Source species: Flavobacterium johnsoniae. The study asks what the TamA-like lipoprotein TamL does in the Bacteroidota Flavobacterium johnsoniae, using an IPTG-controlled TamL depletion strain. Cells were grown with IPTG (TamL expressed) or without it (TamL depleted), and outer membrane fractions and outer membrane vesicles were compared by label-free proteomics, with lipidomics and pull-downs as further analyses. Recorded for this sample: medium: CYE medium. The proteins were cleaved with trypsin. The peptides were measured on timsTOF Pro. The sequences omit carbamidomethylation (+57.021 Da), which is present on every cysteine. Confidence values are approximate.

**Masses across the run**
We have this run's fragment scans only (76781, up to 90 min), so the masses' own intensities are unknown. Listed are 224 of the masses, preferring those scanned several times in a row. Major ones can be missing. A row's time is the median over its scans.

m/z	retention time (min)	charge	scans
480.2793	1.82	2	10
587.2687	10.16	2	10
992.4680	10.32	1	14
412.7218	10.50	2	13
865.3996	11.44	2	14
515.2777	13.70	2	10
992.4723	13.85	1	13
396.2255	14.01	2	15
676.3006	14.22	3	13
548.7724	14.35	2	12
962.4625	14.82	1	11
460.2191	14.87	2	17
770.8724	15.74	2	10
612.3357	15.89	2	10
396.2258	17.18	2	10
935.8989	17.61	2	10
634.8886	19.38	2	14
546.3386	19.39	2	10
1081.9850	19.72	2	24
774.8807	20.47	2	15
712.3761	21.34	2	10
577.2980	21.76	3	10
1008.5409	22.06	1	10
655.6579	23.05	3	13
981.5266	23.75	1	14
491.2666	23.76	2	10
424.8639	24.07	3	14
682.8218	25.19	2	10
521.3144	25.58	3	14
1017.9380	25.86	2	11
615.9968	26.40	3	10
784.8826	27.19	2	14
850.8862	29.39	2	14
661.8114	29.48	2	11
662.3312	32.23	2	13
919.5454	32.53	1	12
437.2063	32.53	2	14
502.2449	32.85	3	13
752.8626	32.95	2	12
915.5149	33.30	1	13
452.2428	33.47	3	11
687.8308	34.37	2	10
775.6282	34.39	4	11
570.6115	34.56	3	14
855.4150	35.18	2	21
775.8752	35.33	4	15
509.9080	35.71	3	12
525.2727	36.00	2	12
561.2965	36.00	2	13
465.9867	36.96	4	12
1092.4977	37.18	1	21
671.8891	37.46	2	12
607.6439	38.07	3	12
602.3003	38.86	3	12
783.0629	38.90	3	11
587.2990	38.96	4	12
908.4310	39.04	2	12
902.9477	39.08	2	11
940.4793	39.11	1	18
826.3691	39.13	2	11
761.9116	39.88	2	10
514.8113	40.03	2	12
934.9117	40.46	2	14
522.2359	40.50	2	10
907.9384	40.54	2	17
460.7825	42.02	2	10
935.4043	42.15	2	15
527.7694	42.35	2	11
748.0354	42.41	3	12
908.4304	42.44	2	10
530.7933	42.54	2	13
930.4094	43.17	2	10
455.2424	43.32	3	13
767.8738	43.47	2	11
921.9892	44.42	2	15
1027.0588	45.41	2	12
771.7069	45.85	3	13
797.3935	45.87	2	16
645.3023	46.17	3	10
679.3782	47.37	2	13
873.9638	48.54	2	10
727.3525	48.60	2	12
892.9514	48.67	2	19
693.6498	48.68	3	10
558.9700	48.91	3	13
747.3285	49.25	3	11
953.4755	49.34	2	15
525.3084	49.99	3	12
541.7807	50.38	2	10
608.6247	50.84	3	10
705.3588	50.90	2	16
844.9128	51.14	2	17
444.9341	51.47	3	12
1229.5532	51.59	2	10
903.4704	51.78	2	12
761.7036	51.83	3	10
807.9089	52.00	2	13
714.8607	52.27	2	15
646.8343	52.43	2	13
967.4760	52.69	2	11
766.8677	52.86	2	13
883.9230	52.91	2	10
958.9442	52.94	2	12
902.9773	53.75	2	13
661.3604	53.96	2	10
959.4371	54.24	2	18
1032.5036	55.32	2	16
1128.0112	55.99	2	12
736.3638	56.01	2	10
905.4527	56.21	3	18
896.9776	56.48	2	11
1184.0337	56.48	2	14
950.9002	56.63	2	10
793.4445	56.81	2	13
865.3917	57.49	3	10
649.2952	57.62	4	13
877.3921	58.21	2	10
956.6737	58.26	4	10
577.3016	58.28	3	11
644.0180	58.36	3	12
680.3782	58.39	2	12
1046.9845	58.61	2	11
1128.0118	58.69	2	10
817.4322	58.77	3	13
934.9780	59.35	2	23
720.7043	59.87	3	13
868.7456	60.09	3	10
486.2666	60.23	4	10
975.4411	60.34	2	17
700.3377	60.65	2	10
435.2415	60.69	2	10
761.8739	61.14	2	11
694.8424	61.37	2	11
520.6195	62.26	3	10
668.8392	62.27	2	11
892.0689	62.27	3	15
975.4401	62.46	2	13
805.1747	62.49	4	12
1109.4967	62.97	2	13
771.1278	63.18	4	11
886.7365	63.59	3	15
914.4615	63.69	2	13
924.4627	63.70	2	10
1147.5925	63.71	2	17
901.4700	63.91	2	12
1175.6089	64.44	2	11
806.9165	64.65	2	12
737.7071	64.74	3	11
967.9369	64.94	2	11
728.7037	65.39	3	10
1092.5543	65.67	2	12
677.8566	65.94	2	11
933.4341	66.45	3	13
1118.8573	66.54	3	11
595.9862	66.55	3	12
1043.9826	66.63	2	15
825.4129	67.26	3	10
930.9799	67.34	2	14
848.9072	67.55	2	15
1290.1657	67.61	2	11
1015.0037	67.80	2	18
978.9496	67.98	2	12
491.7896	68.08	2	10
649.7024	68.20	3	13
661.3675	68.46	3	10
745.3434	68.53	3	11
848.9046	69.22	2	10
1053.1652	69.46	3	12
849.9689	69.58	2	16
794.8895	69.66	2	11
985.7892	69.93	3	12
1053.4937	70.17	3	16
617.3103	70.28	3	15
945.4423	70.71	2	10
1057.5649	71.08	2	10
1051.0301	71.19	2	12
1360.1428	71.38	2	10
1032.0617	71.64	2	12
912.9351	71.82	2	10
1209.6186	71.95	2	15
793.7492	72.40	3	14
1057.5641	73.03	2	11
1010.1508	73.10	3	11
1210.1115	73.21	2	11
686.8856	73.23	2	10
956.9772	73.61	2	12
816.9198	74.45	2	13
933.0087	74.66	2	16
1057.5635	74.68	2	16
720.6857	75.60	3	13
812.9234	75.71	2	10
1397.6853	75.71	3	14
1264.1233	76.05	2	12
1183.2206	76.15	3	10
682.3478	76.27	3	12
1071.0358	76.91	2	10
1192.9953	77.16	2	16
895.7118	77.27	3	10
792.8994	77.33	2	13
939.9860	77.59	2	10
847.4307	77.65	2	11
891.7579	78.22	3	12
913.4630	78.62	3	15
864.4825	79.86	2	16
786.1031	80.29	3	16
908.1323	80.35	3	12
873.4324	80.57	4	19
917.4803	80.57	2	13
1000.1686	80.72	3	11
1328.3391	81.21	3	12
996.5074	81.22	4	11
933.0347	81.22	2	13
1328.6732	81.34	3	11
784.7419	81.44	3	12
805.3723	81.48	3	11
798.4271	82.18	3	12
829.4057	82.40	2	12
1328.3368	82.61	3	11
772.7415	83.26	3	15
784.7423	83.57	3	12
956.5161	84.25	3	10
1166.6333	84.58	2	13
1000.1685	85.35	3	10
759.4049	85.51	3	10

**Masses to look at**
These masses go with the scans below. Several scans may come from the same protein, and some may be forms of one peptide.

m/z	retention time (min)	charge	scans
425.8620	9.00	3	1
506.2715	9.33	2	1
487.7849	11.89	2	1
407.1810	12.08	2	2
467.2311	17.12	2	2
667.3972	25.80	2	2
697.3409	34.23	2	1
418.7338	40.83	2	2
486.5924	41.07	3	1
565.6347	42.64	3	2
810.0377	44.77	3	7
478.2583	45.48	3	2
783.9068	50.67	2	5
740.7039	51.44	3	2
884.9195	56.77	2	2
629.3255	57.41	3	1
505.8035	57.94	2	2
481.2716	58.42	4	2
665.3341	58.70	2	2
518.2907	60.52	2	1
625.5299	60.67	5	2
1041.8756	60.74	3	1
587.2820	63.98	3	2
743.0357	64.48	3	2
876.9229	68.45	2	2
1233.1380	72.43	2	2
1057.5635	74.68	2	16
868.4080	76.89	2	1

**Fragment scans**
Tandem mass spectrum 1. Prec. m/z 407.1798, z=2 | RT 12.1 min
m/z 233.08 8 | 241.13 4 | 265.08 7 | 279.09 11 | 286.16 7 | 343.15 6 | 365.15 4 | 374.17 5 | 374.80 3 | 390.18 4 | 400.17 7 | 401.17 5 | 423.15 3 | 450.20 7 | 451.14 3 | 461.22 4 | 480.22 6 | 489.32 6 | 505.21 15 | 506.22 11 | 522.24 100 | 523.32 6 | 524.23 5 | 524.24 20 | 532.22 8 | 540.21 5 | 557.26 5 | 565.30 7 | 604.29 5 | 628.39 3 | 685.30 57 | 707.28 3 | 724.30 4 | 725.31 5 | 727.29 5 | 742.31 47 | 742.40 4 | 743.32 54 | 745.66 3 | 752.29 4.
Possible sequences:
1) AGYDMTR (0.90)
Fragment annotation:
ion	m/z
y5^2	343.15
y3-NH3	390.18
y4-NH3	505.21
y4	522.24
y5	685.30
y6-H2O	724.30
y6	742.31

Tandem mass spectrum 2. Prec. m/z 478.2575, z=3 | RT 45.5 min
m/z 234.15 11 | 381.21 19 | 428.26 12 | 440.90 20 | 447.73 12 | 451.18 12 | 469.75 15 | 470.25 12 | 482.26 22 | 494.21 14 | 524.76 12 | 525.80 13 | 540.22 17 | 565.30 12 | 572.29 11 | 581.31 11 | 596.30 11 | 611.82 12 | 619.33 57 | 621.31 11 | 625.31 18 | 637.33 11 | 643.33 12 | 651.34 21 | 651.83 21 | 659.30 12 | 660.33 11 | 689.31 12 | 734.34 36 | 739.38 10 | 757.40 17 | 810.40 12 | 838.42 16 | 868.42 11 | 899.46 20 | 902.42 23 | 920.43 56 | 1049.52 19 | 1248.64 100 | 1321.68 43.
Possible sequences:
1) LASLKWDHTFSK (0.99)
Fragment annotation:
ion	m/z
y2	234.15
y3	381.21
y4	482.26
y8^2	524.76
int. WDHT	540.22
y9-H2O^2	572.29
y9^2	581.31
y5	619.33
y11-H2O^2	651.34
y11-NH3^2	651.83
y6	734.34
y7-H2O	902.42
y7	920.43
y10	1248.64

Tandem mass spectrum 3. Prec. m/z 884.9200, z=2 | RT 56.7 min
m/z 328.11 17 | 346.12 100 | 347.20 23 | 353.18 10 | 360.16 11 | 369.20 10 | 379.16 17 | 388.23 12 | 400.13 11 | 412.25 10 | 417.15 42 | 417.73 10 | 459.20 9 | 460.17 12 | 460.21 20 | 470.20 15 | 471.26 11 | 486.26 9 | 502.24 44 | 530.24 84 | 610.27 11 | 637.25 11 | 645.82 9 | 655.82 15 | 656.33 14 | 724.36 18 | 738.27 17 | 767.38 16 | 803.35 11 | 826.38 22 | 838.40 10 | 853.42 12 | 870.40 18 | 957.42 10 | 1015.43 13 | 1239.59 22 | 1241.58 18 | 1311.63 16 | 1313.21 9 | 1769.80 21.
Possible sequences:
1) CNAIAPGFIETEM[+15.9949]TAK (0.60)
Fragment annotation:
ion	m/z
b3-H2O	328.11
b3	346.12
b4	459.20
a5	502.24
b5	530.24
b6-NH3	610.27
y12^2	655.82
y11	1239.59

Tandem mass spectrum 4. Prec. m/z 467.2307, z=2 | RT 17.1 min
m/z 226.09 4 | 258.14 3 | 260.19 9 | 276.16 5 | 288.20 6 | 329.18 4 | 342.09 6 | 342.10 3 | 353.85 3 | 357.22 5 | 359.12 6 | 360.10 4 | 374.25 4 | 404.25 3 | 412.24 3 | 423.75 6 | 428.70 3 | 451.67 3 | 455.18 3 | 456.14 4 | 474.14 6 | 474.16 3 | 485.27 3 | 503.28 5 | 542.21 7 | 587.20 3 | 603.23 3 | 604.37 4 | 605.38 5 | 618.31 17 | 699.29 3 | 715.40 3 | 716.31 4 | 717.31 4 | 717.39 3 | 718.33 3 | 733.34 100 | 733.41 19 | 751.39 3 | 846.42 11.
Possible sequences:
1) SLDDENLK (0.99)
Fragment annotation:
ion	m/z
y2	260.19
y3-NH3	357.22
int. DEN	359.12
y3	374.25
y4-H2O	485.27
y4	503.28
b5-H2O	542.21
y5	618.31
y6-NH3	716.31
y6	733.34
y7	846.42

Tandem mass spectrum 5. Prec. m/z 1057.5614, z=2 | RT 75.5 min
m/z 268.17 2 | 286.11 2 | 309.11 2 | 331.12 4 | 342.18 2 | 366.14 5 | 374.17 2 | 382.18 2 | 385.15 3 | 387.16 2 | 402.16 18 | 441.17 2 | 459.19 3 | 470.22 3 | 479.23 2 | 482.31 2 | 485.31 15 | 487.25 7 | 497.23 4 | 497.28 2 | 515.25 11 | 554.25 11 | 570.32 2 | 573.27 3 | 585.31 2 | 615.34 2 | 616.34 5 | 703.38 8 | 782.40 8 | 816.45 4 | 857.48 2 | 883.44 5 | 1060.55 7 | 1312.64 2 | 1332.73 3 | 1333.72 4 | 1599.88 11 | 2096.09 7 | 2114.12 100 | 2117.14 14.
Possible sequences:
1) SGEGAIGPITSNLTLSMPIQK (0.90)
Fragment annotation:
ion	m/z
int. IGP	268.17
b4	331.12
a5	374.17
b5	402.16
y4	485.31
a6	487.25
b6-H2O	497.23
b6	515.25
b7-H2O	554.25
y5	616.34
y6	703.38
b9	782.40
y7	816.45
b10	883.44
y12	1332.73
y15	1599.88
precursor	2114.12

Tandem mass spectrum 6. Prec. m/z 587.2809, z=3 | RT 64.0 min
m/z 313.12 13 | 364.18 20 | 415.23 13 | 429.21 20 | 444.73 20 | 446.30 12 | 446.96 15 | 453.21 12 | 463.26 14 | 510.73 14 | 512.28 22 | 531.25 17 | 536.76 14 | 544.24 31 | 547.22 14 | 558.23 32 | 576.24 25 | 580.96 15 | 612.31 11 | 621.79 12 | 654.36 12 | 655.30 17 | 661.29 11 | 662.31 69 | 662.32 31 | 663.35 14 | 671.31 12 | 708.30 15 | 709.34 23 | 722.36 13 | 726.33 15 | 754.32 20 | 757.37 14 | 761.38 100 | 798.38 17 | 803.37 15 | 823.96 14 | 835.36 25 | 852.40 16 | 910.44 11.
Possible sequences:
1) NNPYSIYFVTDQNGK (0.90)
Fragment annotation:
ion	m/z
y4-NH3	429.21
y5-NH3	544.24
b5-H2O	558.23
b5	576.24
y6	662.31
b6-H2O	671.31
y12-NH3^2	709.34
y13-H2O^2	757.37
y7	761.38
b7-NH3	835.36
b7	852.40

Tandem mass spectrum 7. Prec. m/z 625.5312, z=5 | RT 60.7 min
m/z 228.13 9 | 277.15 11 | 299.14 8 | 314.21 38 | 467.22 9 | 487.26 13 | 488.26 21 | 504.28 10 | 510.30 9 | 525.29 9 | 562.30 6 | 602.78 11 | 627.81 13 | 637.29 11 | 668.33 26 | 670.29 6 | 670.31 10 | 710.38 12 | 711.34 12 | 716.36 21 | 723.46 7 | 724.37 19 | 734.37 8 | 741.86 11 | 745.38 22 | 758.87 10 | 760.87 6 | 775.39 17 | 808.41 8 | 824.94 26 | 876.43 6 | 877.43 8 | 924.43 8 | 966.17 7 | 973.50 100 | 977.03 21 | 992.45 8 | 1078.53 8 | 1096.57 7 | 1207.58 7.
Possible sequences:
1) LYNISPGYQHPKDPNSLLIPTDVEKER (0.60)
Fragment annotation:
ion	m/z
b2	277.15
int. SLL	314.21
y8^2	487.26
b4	504.28
b7	745.38
y6	775.39
y7	876.43
y8	973.50

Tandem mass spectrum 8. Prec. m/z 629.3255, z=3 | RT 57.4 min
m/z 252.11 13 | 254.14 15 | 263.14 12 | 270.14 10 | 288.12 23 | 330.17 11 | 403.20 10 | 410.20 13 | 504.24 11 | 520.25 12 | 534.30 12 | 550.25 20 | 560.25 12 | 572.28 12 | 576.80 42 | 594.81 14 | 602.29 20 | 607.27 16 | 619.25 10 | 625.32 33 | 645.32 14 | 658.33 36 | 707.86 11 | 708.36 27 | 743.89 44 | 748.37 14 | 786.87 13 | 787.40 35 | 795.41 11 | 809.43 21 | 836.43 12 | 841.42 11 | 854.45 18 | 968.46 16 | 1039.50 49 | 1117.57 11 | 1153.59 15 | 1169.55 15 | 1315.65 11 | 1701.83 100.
Possible sequences:
1) ALESAVYLADSYKVNDK (0.90)
Fragment annotation:
ion	m/z
int. ESA	288.12
y9^2	520.25
y10^2	576.80
y11^2	658.33
y12^2	707.86
y8	968.46
y9	1039.50
y11	1315.65
y15	1701.83

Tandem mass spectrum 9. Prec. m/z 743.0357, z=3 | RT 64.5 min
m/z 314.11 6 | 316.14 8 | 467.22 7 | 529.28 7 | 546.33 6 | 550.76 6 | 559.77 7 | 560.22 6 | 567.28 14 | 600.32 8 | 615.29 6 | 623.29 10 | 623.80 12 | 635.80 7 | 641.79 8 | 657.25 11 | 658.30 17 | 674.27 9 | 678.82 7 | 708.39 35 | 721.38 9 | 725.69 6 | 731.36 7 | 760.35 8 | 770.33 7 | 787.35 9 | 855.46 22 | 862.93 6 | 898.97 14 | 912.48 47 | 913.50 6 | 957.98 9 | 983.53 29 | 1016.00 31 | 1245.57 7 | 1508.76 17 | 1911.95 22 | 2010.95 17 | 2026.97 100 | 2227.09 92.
Possible sequences:
1) SLDDENLKNSQAGFYDGILK (0.99)
Fragment annotation:
ion	m/z
b5	560.22
b6-NH3	657.25
b12^2	658.30
b6	674.27
y6	708.39
b14^2	760.35
b7-NH3	770.33
b7	787.35
y7	855.46
y16^2	898.97
y8	912.48
y9	983.53
y17	1911.95
y18	2026.97
precursor	2227.09

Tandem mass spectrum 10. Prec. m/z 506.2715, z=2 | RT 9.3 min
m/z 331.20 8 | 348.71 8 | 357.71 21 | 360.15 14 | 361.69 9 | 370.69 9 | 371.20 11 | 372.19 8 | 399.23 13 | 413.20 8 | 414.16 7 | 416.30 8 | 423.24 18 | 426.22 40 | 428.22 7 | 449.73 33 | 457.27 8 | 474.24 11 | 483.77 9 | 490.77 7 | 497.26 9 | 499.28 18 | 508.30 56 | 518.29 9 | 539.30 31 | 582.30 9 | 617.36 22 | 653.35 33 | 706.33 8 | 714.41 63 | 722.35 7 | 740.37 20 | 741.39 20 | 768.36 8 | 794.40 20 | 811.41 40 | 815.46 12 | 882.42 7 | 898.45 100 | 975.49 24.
Possible sequences:
1) ISASNLHNR (0.99)
Fragment annotation:
ion	m/z
int. SASN	360.15
y6-H2O^2	361.69
y6^2	370.69
y3	426.22
y8^2	449.73
precursor-H2O^2	497.26
y4	539.30
y5	653.35
y6	740.37
y7-NH3	794.40
y7	811.41
y8	898.45

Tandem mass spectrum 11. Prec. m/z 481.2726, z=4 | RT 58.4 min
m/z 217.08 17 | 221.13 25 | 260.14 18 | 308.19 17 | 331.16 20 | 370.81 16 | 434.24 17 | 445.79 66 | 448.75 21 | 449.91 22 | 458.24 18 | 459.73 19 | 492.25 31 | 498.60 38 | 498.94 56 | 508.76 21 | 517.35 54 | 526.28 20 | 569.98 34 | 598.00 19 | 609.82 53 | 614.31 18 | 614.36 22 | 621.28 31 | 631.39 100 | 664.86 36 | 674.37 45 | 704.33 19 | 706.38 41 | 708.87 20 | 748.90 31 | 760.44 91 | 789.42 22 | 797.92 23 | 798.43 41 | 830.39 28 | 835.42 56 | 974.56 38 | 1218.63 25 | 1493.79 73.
Possible sequences:
1) ITITFKDETLENTIKR (0.99)
Fragment annotation:
ion	m/z
int. TFKD	492.25
y12^3	498.60
y12^3 isotope	498.94
y4	517.35
y14^3	569.98
y10^2	609.82
y5-NH3	614.36
y5	631.39
y11-H2O^2	664.86
y6	760.44
y13-NH3^2	789.42
y13^2	797.92
y13^2 isotope	798.43
y8	974.56
y10	1218.63
y12	1493.79

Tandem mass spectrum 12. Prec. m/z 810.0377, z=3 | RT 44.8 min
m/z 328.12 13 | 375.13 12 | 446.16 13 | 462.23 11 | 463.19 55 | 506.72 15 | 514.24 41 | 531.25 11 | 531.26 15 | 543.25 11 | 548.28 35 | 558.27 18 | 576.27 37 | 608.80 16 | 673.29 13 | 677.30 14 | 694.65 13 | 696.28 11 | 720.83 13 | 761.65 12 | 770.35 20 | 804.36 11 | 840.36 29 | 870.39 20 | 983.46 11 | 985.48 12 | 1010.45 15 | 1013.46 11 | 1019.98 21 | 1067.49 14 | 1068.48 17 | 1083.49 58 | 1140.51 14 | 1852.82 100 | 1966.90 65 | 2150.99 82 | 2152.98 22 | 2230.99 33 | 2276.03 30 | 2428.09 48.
Possible sequences:
1) YNNAINANNNLEATAYYSHDR (0.90)
Fragment annotation:
ion	m/z
b3-NH3	375.13
b4-NH3	446.16
b4	463.19
y8^2	506.72
y4	514.24
a5	548.28
b5-H2O	558.27
b5	576.27
b6-NH3	673.29
y5	677.30
precursor-NH3^3	804.36
y6	840.36
y17^2	983.46
y18-NH3^2	1010.45
y19-NH3^2	1067.49
y9	1083.49
y16	1852.82
y19	2150.99
precursor	2428.09

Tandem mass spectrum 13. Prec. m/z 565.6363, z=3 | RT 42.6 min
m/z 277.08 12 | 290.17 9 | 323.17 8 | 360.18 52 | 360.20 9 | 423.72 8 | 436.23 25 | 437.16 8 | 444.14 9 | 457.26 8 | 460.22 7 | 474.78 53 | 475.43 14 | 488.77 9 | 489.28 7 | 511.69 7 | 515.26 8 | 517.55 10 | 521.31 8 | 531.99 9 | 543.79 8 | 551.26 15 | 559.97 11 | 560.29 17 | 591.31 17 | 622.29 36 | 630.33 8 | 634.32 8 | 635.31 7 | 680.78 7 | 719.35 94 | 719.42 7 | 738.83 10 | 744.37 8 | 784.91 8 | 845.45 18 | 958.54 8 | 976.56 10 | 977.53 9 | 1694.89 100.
Possible sequences:
1) KADIYKGSIPADFGGR (0.90)
Fragment annotation:
ion	m/z
y7^2	360.18
b8-NH3^2	423.72
y4	436.23
b9^2	488.77
y11-H2O^2	543.79
y5	551.26
precursor-NH3^3	559.97
b5	591.31
y6	622.29
b12^2	630.33
y12^2	634.32
y7	719.35
b6	719.42
b8-H2O	845.45
b9-H2O	958.54
b9	976.56
precursor	1694.89

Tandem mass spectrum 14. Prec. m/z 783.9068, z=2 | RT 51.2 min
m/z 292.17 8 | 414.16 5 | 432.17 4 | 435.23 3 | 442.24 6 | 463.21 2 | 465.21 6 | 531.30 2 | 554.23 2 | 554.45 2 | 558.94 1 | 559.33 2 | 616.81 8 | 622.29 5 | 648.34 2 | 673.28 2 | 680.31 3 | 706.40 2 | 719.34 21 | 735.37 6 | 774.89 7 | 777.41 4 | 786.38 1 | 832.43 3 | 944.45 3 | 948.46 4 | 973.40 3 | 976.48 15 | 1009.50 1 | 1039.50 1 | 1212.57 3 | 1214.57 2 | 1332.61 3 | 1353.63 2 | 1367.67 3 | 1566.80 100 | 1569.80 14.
Relative to scan 13, this peptide measures about 128.09 Da lighter. Shared peaks include scan 13's y6 and y7. Moved by the same mass: scan 13's b5 to 463.21 (b4 here).
Possible sequences:
1) ADIYKGSIPADFGGR (0.90)
Fragment annotation:
ion	m/z
b4	463.21
y6	622.29
b6	648.34
y7	719.34
b7	735.37
precursor-H2O^2	774.89
y8	832.43
y10	976.48

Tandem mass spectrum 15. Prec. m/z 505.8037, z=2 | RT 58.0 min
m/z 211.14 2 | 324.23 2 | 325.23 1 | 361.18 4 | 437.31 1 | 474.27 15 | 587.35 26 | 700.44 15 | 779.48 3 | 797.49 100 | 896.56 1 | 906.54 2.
Possible sequences:
1) NVPLILGER (0.99)
Fragment annotation:
ion	m/z
int. PL	211.14
int. PLI	324.23
y3	361.18
int. PLIL	437.31
y4	474.27
y5	587.35
y6	700.44
y7-H2O	779.48
y7	797.49
y8	896.56

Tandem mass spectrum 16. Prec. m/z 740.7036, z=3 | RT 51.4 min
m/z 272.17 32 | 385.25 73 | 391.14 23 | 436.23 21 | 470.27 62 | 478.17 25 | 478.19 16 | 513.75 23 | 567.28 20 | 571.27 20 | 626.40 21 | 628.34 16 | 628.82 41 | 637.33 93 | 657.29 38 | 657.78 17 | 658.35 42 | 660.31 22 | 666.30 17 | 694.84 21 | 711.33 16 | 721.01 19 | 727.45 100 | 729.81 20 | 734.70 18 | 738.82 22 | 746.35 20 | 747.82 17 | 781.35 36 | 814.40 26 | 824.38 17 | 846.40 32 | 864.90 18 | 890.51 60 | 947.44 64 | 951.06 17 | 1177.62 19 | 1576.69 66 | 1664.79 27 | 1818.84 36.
Possible sequences:
1) NKNISTSSDPDGNYTLQLPR (0.90)
Fragment annotation:
ion	m/z
y2	272.17
y3	385.25
int. TSSD	391.14
b4	470.27
b10-H2O^2	513.75
y5	626.40
y11-NH3^2	628.82
y11^2	637.33
b13-NH3^2	657.29
b6	658.35
y12^2	694.84
y6	727.45
precursor-H2O^3	734.70
b14-NH3^2	738.82
b8-H2O	814.40
y7	890.51
b9	947.44
b15-H2O	1576.69
b17-NH3	1818.84

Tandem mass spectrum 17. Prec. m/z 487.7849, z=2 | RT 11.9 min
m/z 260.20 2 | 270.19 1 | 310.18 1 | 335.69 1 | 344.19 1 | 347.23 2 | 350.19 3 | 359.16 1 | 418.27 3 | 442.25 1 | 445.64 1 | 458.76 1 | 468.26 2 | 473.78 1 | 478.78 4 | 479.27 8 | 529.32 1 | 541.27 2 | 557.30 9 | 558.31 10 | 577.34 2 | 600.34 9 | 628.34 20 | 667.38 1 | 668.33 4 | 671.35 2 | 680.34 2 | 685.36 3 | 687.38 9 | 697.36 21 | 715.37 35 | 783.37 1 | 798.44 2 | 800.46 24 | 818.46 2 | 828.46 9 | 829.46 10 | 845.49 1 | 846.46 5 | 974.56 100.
Possible sequences:
1) RIESAASLK (0.99)
Fragment annotation:
ion	m/z
y2	260.20
b2	270.19
y3	347.23
int. ESAA	359.16
y4	418.27
b4-H2O	468.26
precursor-H2O^2	478.78
precursor-NH3^2	479.27
b5	557.30
a6	600.34
b6	628.34
a7	687.38
b7-H2O	697.36
b7	715.37
a8	800.46
y8	818.46
b8	828.46
precursor	974.56

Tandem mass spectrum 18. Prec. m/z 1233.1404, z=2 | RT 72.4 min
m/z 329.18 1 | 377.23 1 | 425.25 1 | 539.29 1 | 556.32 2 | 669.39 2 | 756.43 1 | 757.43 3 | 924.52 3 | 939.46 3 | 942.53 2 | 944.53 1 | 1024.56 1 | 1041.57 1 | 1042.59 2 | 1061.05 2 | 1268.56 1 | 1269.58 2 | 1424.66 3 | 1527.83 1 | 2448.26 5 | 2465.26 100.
Possible sequences:
1) AGSIINISSVVGVSGNAGQTNYAASK (0.90)
Fragment annotation:
ion	m/z
b4	329.18
y5	539.29
b7	669.39
b8	756.43
b10-H2O	924.52
y9	939.46
b10	942.53
b11-NH3	1024.56
y13	1268.56
y13 isotope	1269.58
y15	1424.66
precursor	2465.26

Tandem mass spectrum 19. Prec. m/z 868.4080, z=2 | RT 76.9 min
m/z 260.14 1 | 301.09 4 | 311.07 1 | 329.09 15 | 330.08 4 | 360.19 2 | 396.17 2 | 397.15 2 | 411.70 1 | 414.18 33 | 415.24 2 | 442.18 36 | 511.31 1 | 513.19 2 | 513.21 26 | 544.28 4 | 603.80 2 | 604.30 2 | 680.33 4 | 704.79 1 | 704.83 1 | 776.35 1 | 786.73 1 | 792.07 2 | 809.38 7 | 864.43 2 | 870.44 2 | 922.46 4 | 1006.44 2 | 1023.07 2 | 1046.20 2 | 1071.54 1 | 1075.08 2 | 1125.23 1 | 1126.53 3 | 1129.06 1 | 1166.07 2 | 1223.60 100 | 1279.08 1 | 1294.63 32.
Possible sequences:
1) CN[-17.0265]AIAPGFIETEMTAK (0.40)
Fragment annotation:
ion	m/z
a3	301.09
b3	329.09
a4	414.18
int. PGFI	415.24
b4	442.18
b5	513.21
int. PGFIE	544.28
y11-NH3^2	603.80
y11-NH3^2 isotope	604.30
y6	680.33
y7	809.38
y8	922.46
y10	1126.53
y11	1223.60
y12	1294.63

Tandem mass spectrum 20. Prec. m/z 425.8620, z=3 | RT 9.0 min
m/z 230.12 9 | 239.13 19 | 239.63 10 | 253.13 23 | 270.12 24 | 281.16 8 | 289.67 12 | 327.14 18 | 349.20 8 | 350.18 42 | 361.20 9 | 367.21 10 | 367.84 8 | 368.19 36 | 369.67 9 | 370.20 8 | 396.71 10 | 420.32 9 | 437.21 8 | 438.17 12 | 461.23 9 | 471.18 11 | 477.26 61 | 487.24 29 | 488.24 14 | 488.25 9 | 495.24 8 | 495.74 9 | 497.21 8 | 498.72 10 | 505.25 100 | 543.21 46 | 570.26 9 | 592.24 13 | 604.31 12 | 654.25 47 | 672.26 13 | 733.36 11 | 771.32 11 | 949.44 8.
Possible sequences:
1) QGIS[-18.0106]HVESEGGGH (0.80)
Fragment annotation:
ion	m/z
b5^2	253.13
y3	270.12
b3-H2O	281.16
y4	327.14
b4-H2O	350.18
b4	368.19
y5-H2O	438.17
b5-H2O	487.24
b5	505.25
y6	543.21
b6	604.31
y7-H2O	654.25
y7	672.26
b7	733.36
y8	771.32
b9	949.44

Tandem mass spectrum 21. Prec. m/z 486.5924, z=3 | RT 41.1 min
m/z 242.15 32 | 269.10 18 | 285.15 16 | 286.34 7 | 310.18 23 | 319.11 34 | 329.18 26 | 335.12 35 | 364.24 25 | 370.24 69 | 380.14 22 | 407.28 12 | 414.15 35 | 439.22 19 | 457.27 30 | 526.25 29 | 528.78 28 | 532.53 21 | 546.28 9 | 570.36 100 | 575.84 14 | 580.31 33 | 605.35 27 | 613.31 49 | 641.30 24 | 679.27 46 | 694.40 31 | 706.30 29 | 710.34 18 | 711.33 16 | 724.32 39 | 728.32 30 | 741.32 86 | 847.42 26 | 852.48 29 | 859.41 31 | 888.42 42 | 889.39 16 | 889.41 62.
Possible sequences:
1) SKGALIFTNSEYK (0.90)
Fragment annotation:
ion	m/z
y2	310.18
int. SEY	380.14
y3	439.22
b5	457.27
y4	526.25
b6	570.36
y11-NH3^2	613.31
y6-NH3	724.32
y7	888.42

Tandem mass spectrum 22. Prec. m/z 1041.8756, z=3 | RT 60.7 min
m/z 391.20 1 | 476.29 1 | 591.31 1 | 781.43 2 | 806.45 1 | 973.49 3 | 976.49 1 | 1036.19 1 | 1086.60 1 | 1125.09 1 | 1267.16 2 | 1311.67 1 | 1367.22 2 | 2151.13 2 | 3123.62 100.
Possible sequences:
1) LYNISPGYQHPKDPNSLLIPTDVEKER (0.60)
Fragment annotation:
ion	m/z
b3	391.20
b5	591.31
y8	973.49
precursor-NH3^3	1036.19
y9	1086.60
y22^2	1267.16
y24^2	1367.22
b19	2151.13
precursor	3123.62

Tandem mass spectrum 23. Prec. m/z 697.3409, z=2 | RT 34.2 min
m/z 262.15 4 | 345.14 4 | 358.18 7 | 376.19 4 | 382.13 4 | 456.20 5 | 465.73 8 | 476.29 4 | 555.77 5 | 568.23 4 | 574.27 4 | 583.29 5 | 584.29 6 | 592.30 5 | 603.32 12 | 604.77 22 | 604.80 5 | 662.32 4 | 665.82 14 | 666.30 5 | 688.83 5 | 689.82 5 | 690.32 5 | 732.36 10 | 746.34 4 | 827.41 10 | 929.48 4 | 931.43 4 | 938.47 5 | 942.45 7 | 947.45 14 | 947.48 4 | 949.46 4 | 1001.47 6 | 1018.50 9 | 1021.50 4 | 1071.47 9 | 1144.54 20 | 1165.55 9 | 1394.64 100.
Possible sequences:
1) EVFANTENLSNR (0.99)
Fragment annotation:
ion	m/z
int. NTE	345.14
b3-H2O	358.18
b3	376.19
y8-NH3^2	465.73
y10-H2O^2	574.27
y10^2	583.29
y5	603.32
b6	662.32
precursor-NH3^2	688.83
y6	732.36
y8	947.45
b9-NH3	1001.47
b9	1018.50
y10	1165.55

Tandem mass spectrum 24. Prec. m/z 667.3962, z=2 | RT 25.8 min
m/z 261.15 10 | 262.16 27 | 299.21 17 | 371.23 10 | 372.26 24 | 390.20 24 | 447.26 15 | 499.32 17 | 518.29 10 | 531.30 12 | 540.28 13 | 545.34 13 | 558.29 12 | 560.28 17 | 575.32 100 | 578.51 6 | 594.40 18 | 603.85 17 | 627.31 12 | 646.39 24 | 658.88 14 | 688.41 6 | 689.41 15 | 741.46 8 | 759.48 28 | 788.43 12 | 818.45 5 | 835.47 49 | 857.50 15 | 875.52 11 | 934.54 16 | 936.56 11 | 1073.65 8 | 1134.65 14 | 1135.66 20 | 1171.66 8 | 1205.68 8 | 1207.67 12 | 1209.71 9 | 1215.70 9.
Possible sequences:
1) KASIVFIGKENK (0.99)
Fragment annotation:
ion	m/z
y2	261.15
int. IGK	299.21
b7-H2O^2	371.23
y3	390.20
int. SIVF	447.26
b5	499.32
y4	518.29
y5-NH3	558.29
y5	575.32
b6	646.39
precursor-NH3^2	658.88
y6	688.41
b7-H2O	741.46
b7	759.48
y7-NH3	818.45
y7	835.47
y8	934.54
b10	1073.65
y10	1134.65
y10 isotope	1135.66
y11	1205.68

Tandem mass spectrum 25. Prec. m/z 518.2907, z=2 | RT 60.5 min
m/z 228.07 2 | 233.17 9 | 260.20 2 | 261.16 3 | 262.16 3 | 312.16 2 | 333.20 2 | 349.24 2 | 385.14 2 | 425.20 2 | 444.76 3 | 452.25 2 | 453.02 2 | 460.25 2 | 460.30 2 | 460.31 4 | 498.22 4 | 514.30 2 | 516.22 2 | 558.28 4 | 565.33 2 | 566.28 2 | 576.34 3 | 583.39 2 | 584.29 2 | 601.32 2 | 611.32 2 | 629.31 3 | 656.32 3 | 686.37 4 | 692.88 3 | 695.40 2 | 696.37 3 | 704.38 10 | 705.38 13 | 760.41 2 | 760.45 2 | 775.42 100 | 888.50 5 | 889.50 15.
Possible sequences:
1) FLAEDLSIK (0.99)
Fragment annotation:
ion	m/z
a2	233.17
y2	260.20
b2	261.16
y8^2	444.76
y4	460.31
y6-H2O	686.37
y6	704.38
y7	775.42
y8	888.50

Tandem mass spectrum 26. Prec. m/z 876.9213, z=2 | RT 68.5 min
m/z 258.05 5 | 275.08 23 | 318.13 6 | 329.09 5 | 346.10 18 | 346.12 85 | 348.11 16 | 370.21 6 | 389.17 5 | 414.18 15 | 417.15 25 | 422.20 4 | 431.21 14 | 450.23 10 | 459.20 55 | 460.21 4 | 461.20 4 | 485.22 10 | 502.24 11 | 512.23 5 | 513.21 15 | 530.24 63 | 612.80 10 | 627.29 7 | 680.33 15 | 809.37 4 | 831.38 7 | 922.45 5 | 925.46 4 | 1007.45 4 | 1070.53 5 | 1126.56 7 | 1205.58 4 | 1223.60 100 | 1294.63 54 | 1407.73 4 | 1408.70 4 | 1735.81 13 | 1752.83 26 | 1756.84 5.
Possible sequences:
1) CNAIAPGFIETEMTAK (0.99)
Fragment annotation:
ion	m/z
b2	275.08
a3	318.13
b3-NH3	329.09
b3	346.12
int. NAIA	370.21
a4	431.21
b4	459.20
b5-H2O	512.23
b5-NH3	513.21
b5	530.24
b6	627.29
y6	680.33
y7	809.37
b8	831.38
y8	922.45
y11-H2O	1205.58
y11	1223.60
y12	1294.63
y13	1407.73
precursor	1752.83

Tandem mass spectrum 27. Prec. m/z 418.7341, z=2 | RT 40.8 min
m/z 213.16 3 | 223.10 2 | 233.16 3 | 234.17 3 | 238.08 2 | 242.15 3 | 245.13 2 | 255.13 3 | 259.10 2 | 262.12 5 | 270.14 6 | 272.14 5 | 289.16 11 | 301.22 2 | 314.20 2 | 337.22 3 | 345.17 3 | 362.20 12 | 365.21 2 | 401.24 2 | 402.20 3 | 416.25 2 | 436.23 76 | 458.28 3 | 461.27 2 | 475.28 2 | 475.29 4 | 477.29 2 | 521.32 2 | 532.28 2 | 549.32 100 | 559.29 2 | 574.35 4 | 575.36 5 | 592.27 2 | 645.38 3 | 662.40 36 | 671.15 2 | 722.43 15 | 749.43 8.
Possible sequences:
1) SSIIFGGR (0.99)
Fragment annotation:
ion	m/z
int. FGG	262.12
b3-H2O	270.14
y3-NH3	272.14
y3	289.16
b4	401.24
y4	436.23
y5-NH3	532.28
y5	549.32
y6-NH3	645.38
y6	662.40
y7	749.43

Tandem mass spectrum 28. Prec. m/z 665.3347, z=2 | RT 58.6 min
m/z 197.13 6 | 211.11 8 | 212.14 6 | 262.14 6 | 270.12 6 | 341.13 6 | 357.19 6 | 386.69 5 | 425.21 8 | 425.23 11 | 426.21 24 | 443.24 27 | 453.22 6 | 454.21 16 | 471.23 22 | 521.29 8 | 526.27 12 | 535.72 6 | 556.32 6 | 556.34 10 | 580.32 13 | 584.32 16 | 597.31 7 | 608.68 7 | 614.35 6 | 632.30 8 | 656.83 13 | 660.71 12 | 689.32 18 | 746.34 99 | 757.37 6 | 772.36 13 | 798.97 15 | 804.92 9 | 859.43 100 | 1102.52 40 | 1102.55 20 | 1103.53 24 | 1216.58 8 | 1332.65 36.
Possible sequences:
1) LNGWIGYTYSR (0.80)
2) LNGWLGYTYSR (0.15)
Leucine and isoleucine cannot be told apart here.
Fragment annotation, taking the likeliest candidate:
ion	m/z
b2-NH3	211.11
int. GWI	357.19
y3	425.21
a4	443.24
b4-H2O	453.22
b4-NH3	454.21
b4	471.23
y4	526.27
a5	556.32
b5	584.32
precursor-NH3^2	656.83
y5	689.32
y6	746.34
y7	859.43
y9	1102.55
y10	1216.58

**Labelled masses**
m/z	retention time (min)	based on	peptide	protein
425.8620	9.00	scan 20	QGIS[-18.0106]HVESEGGGH (uncertain)	MFS transporter, FHS family, L-fucose permease (A0A1M6XT79), if the peptide is right
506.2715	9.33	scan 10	ISASNLHNR	histidine kinase (A0A1J7BQS4)
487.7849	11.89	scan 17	RIESAASLK	TonB-dependent receptor, plug (A5FJZ8)
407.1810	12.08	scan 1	AGYDMTR	TonB-dependent receptor, plug (A5FJZ8)
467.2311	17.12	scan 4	SLDDENLK	TonB-dependent receptor, plug (A5FJZ8)
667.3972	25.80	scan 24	KASIVFIGKENK	TonB-dependent receptor, plug (A5FJZ8)
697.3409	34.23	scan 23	EVFANTENLSNR	DUF1963 domain-containing protein (A5FCC0)
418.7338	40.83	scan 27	SSIIFGGR	TonB-dependent receptor, plug (A5FJZ8)
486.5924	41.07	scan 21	SKGALIFTNSEYK	TonB-dependent receptor, plug (A5FJZ8)
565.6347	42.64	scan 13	KADIYKGSIPADFGGR	TonB-dependent receptor, plug (A5FJZ8)
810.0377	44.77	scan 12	YNNAINANNNLEATAYYSHDR	TonB-dependent receptor, plug (A5FJZ8)
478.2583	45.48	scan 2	LASLKWDHTFSK	TonB-dependent receptor, plug (A5FJZ8)
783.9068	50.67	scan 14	ADIYKGSIPADFGGR	TonB-dependent receptor, plug (A5FJZ8)
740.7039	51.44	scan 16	NKNISTSSDPDGNYTLQLPR	TonB-dependent receptor, plug (A5FJZ8)
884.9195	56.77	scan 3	CNAIAPGFIETEM[+15.9949]TAK (uncertain)	3-oxoacyl-[acyl-carrier-protein] reductase (A0A1M5SSH6), if the peptide is right
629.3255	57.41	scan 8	ALESAVYLADSYKVNDK	TonB-dependent receptor, plug (A5FJZ8)
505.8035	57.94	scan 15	NVPLILGER	TonB-dependent receptor, plug (A5FJZ8)
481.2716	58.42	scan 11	ITITFKDETLENTIKR	TonB-dependent receptor, plug (A5FJZ8)
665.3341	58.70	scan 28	LNGWIGYTYSR (I or L uncertain)	TonB-dependent receptor, plug (A5FJZ8)
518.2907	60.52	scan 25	FLAEDLSIK	TonB-dependent receptor, plug (A5FJZ8)
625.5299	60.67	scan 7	LYNISPGYQHPKDPNSLLIPTDVEKER (uncertain)	TonB-dependent receptor, plug (A5FJZ8), if the peptide is right
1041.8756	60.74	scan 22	LYNISPGYQHPKDPNSLLIPTDVEKER (uncertain)	TonB-dependent receptor, plug (A5FJZ8), if the peptide is right
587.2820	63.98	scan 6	NNPYSIYFVTDQNGK	TonB-dependent receptor, plug (A5FJZ8)
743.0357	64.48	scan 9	SLDDENLKNSQAGFYDGILK	TonB-dependent receptor, plug (A5FJZ8)
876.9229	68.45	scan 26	CNAIAPGFIETEMTAK	3-oxoacyl-[acyl-carrier-protein] reductase (A0A1M5SSH6)
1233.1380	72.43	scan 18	AGSIINISSVVGVSGNAGQTNYAASK	3-oxoacyl-[acyl-carrier-protein] reductase (A0A1M5SSH6)
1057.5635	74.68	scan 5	SGEGAIGPITSNLTLSMPIQK	TonB-dependent receptor, plug (A5FJZ8)
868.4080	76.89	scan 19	CN[-17.0265]AIAPGFIETEMTAK (only a guess)	3-oxoacyl-[acyl-carrier-protein] reductase (A0A1M5SSH6), if the peptide is right

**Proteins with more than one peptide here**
- Scans 1, 2, 4, 5, 6, 8, 9, 11, 12, 13, 14, 15, 16, 17, 21, 24, 25, 27 and 28: 19 peptides of TonB-dependent receptor, plug (Fjoh_1438, A5FJZ8). These scans cover residues 26-49, 148-159, 190-209, 277-285, 346-361, 379-399, 402-409, 419-459, 474-485, 487-499, 572-588, 649-664, 764-774 and 892-906 of its 928 residues. Scans 7 and 22 may belong here too.
- Scans 18 and 26: 2 peptides of 3-oxoacyl-[acyl-carrier-protein] reductase (SAMN05444388_11097, A0A1M5SSH6). These scans cover residues 135-160 and 181-196 of its 248 residues. Scans 3 and 19 may belong here too.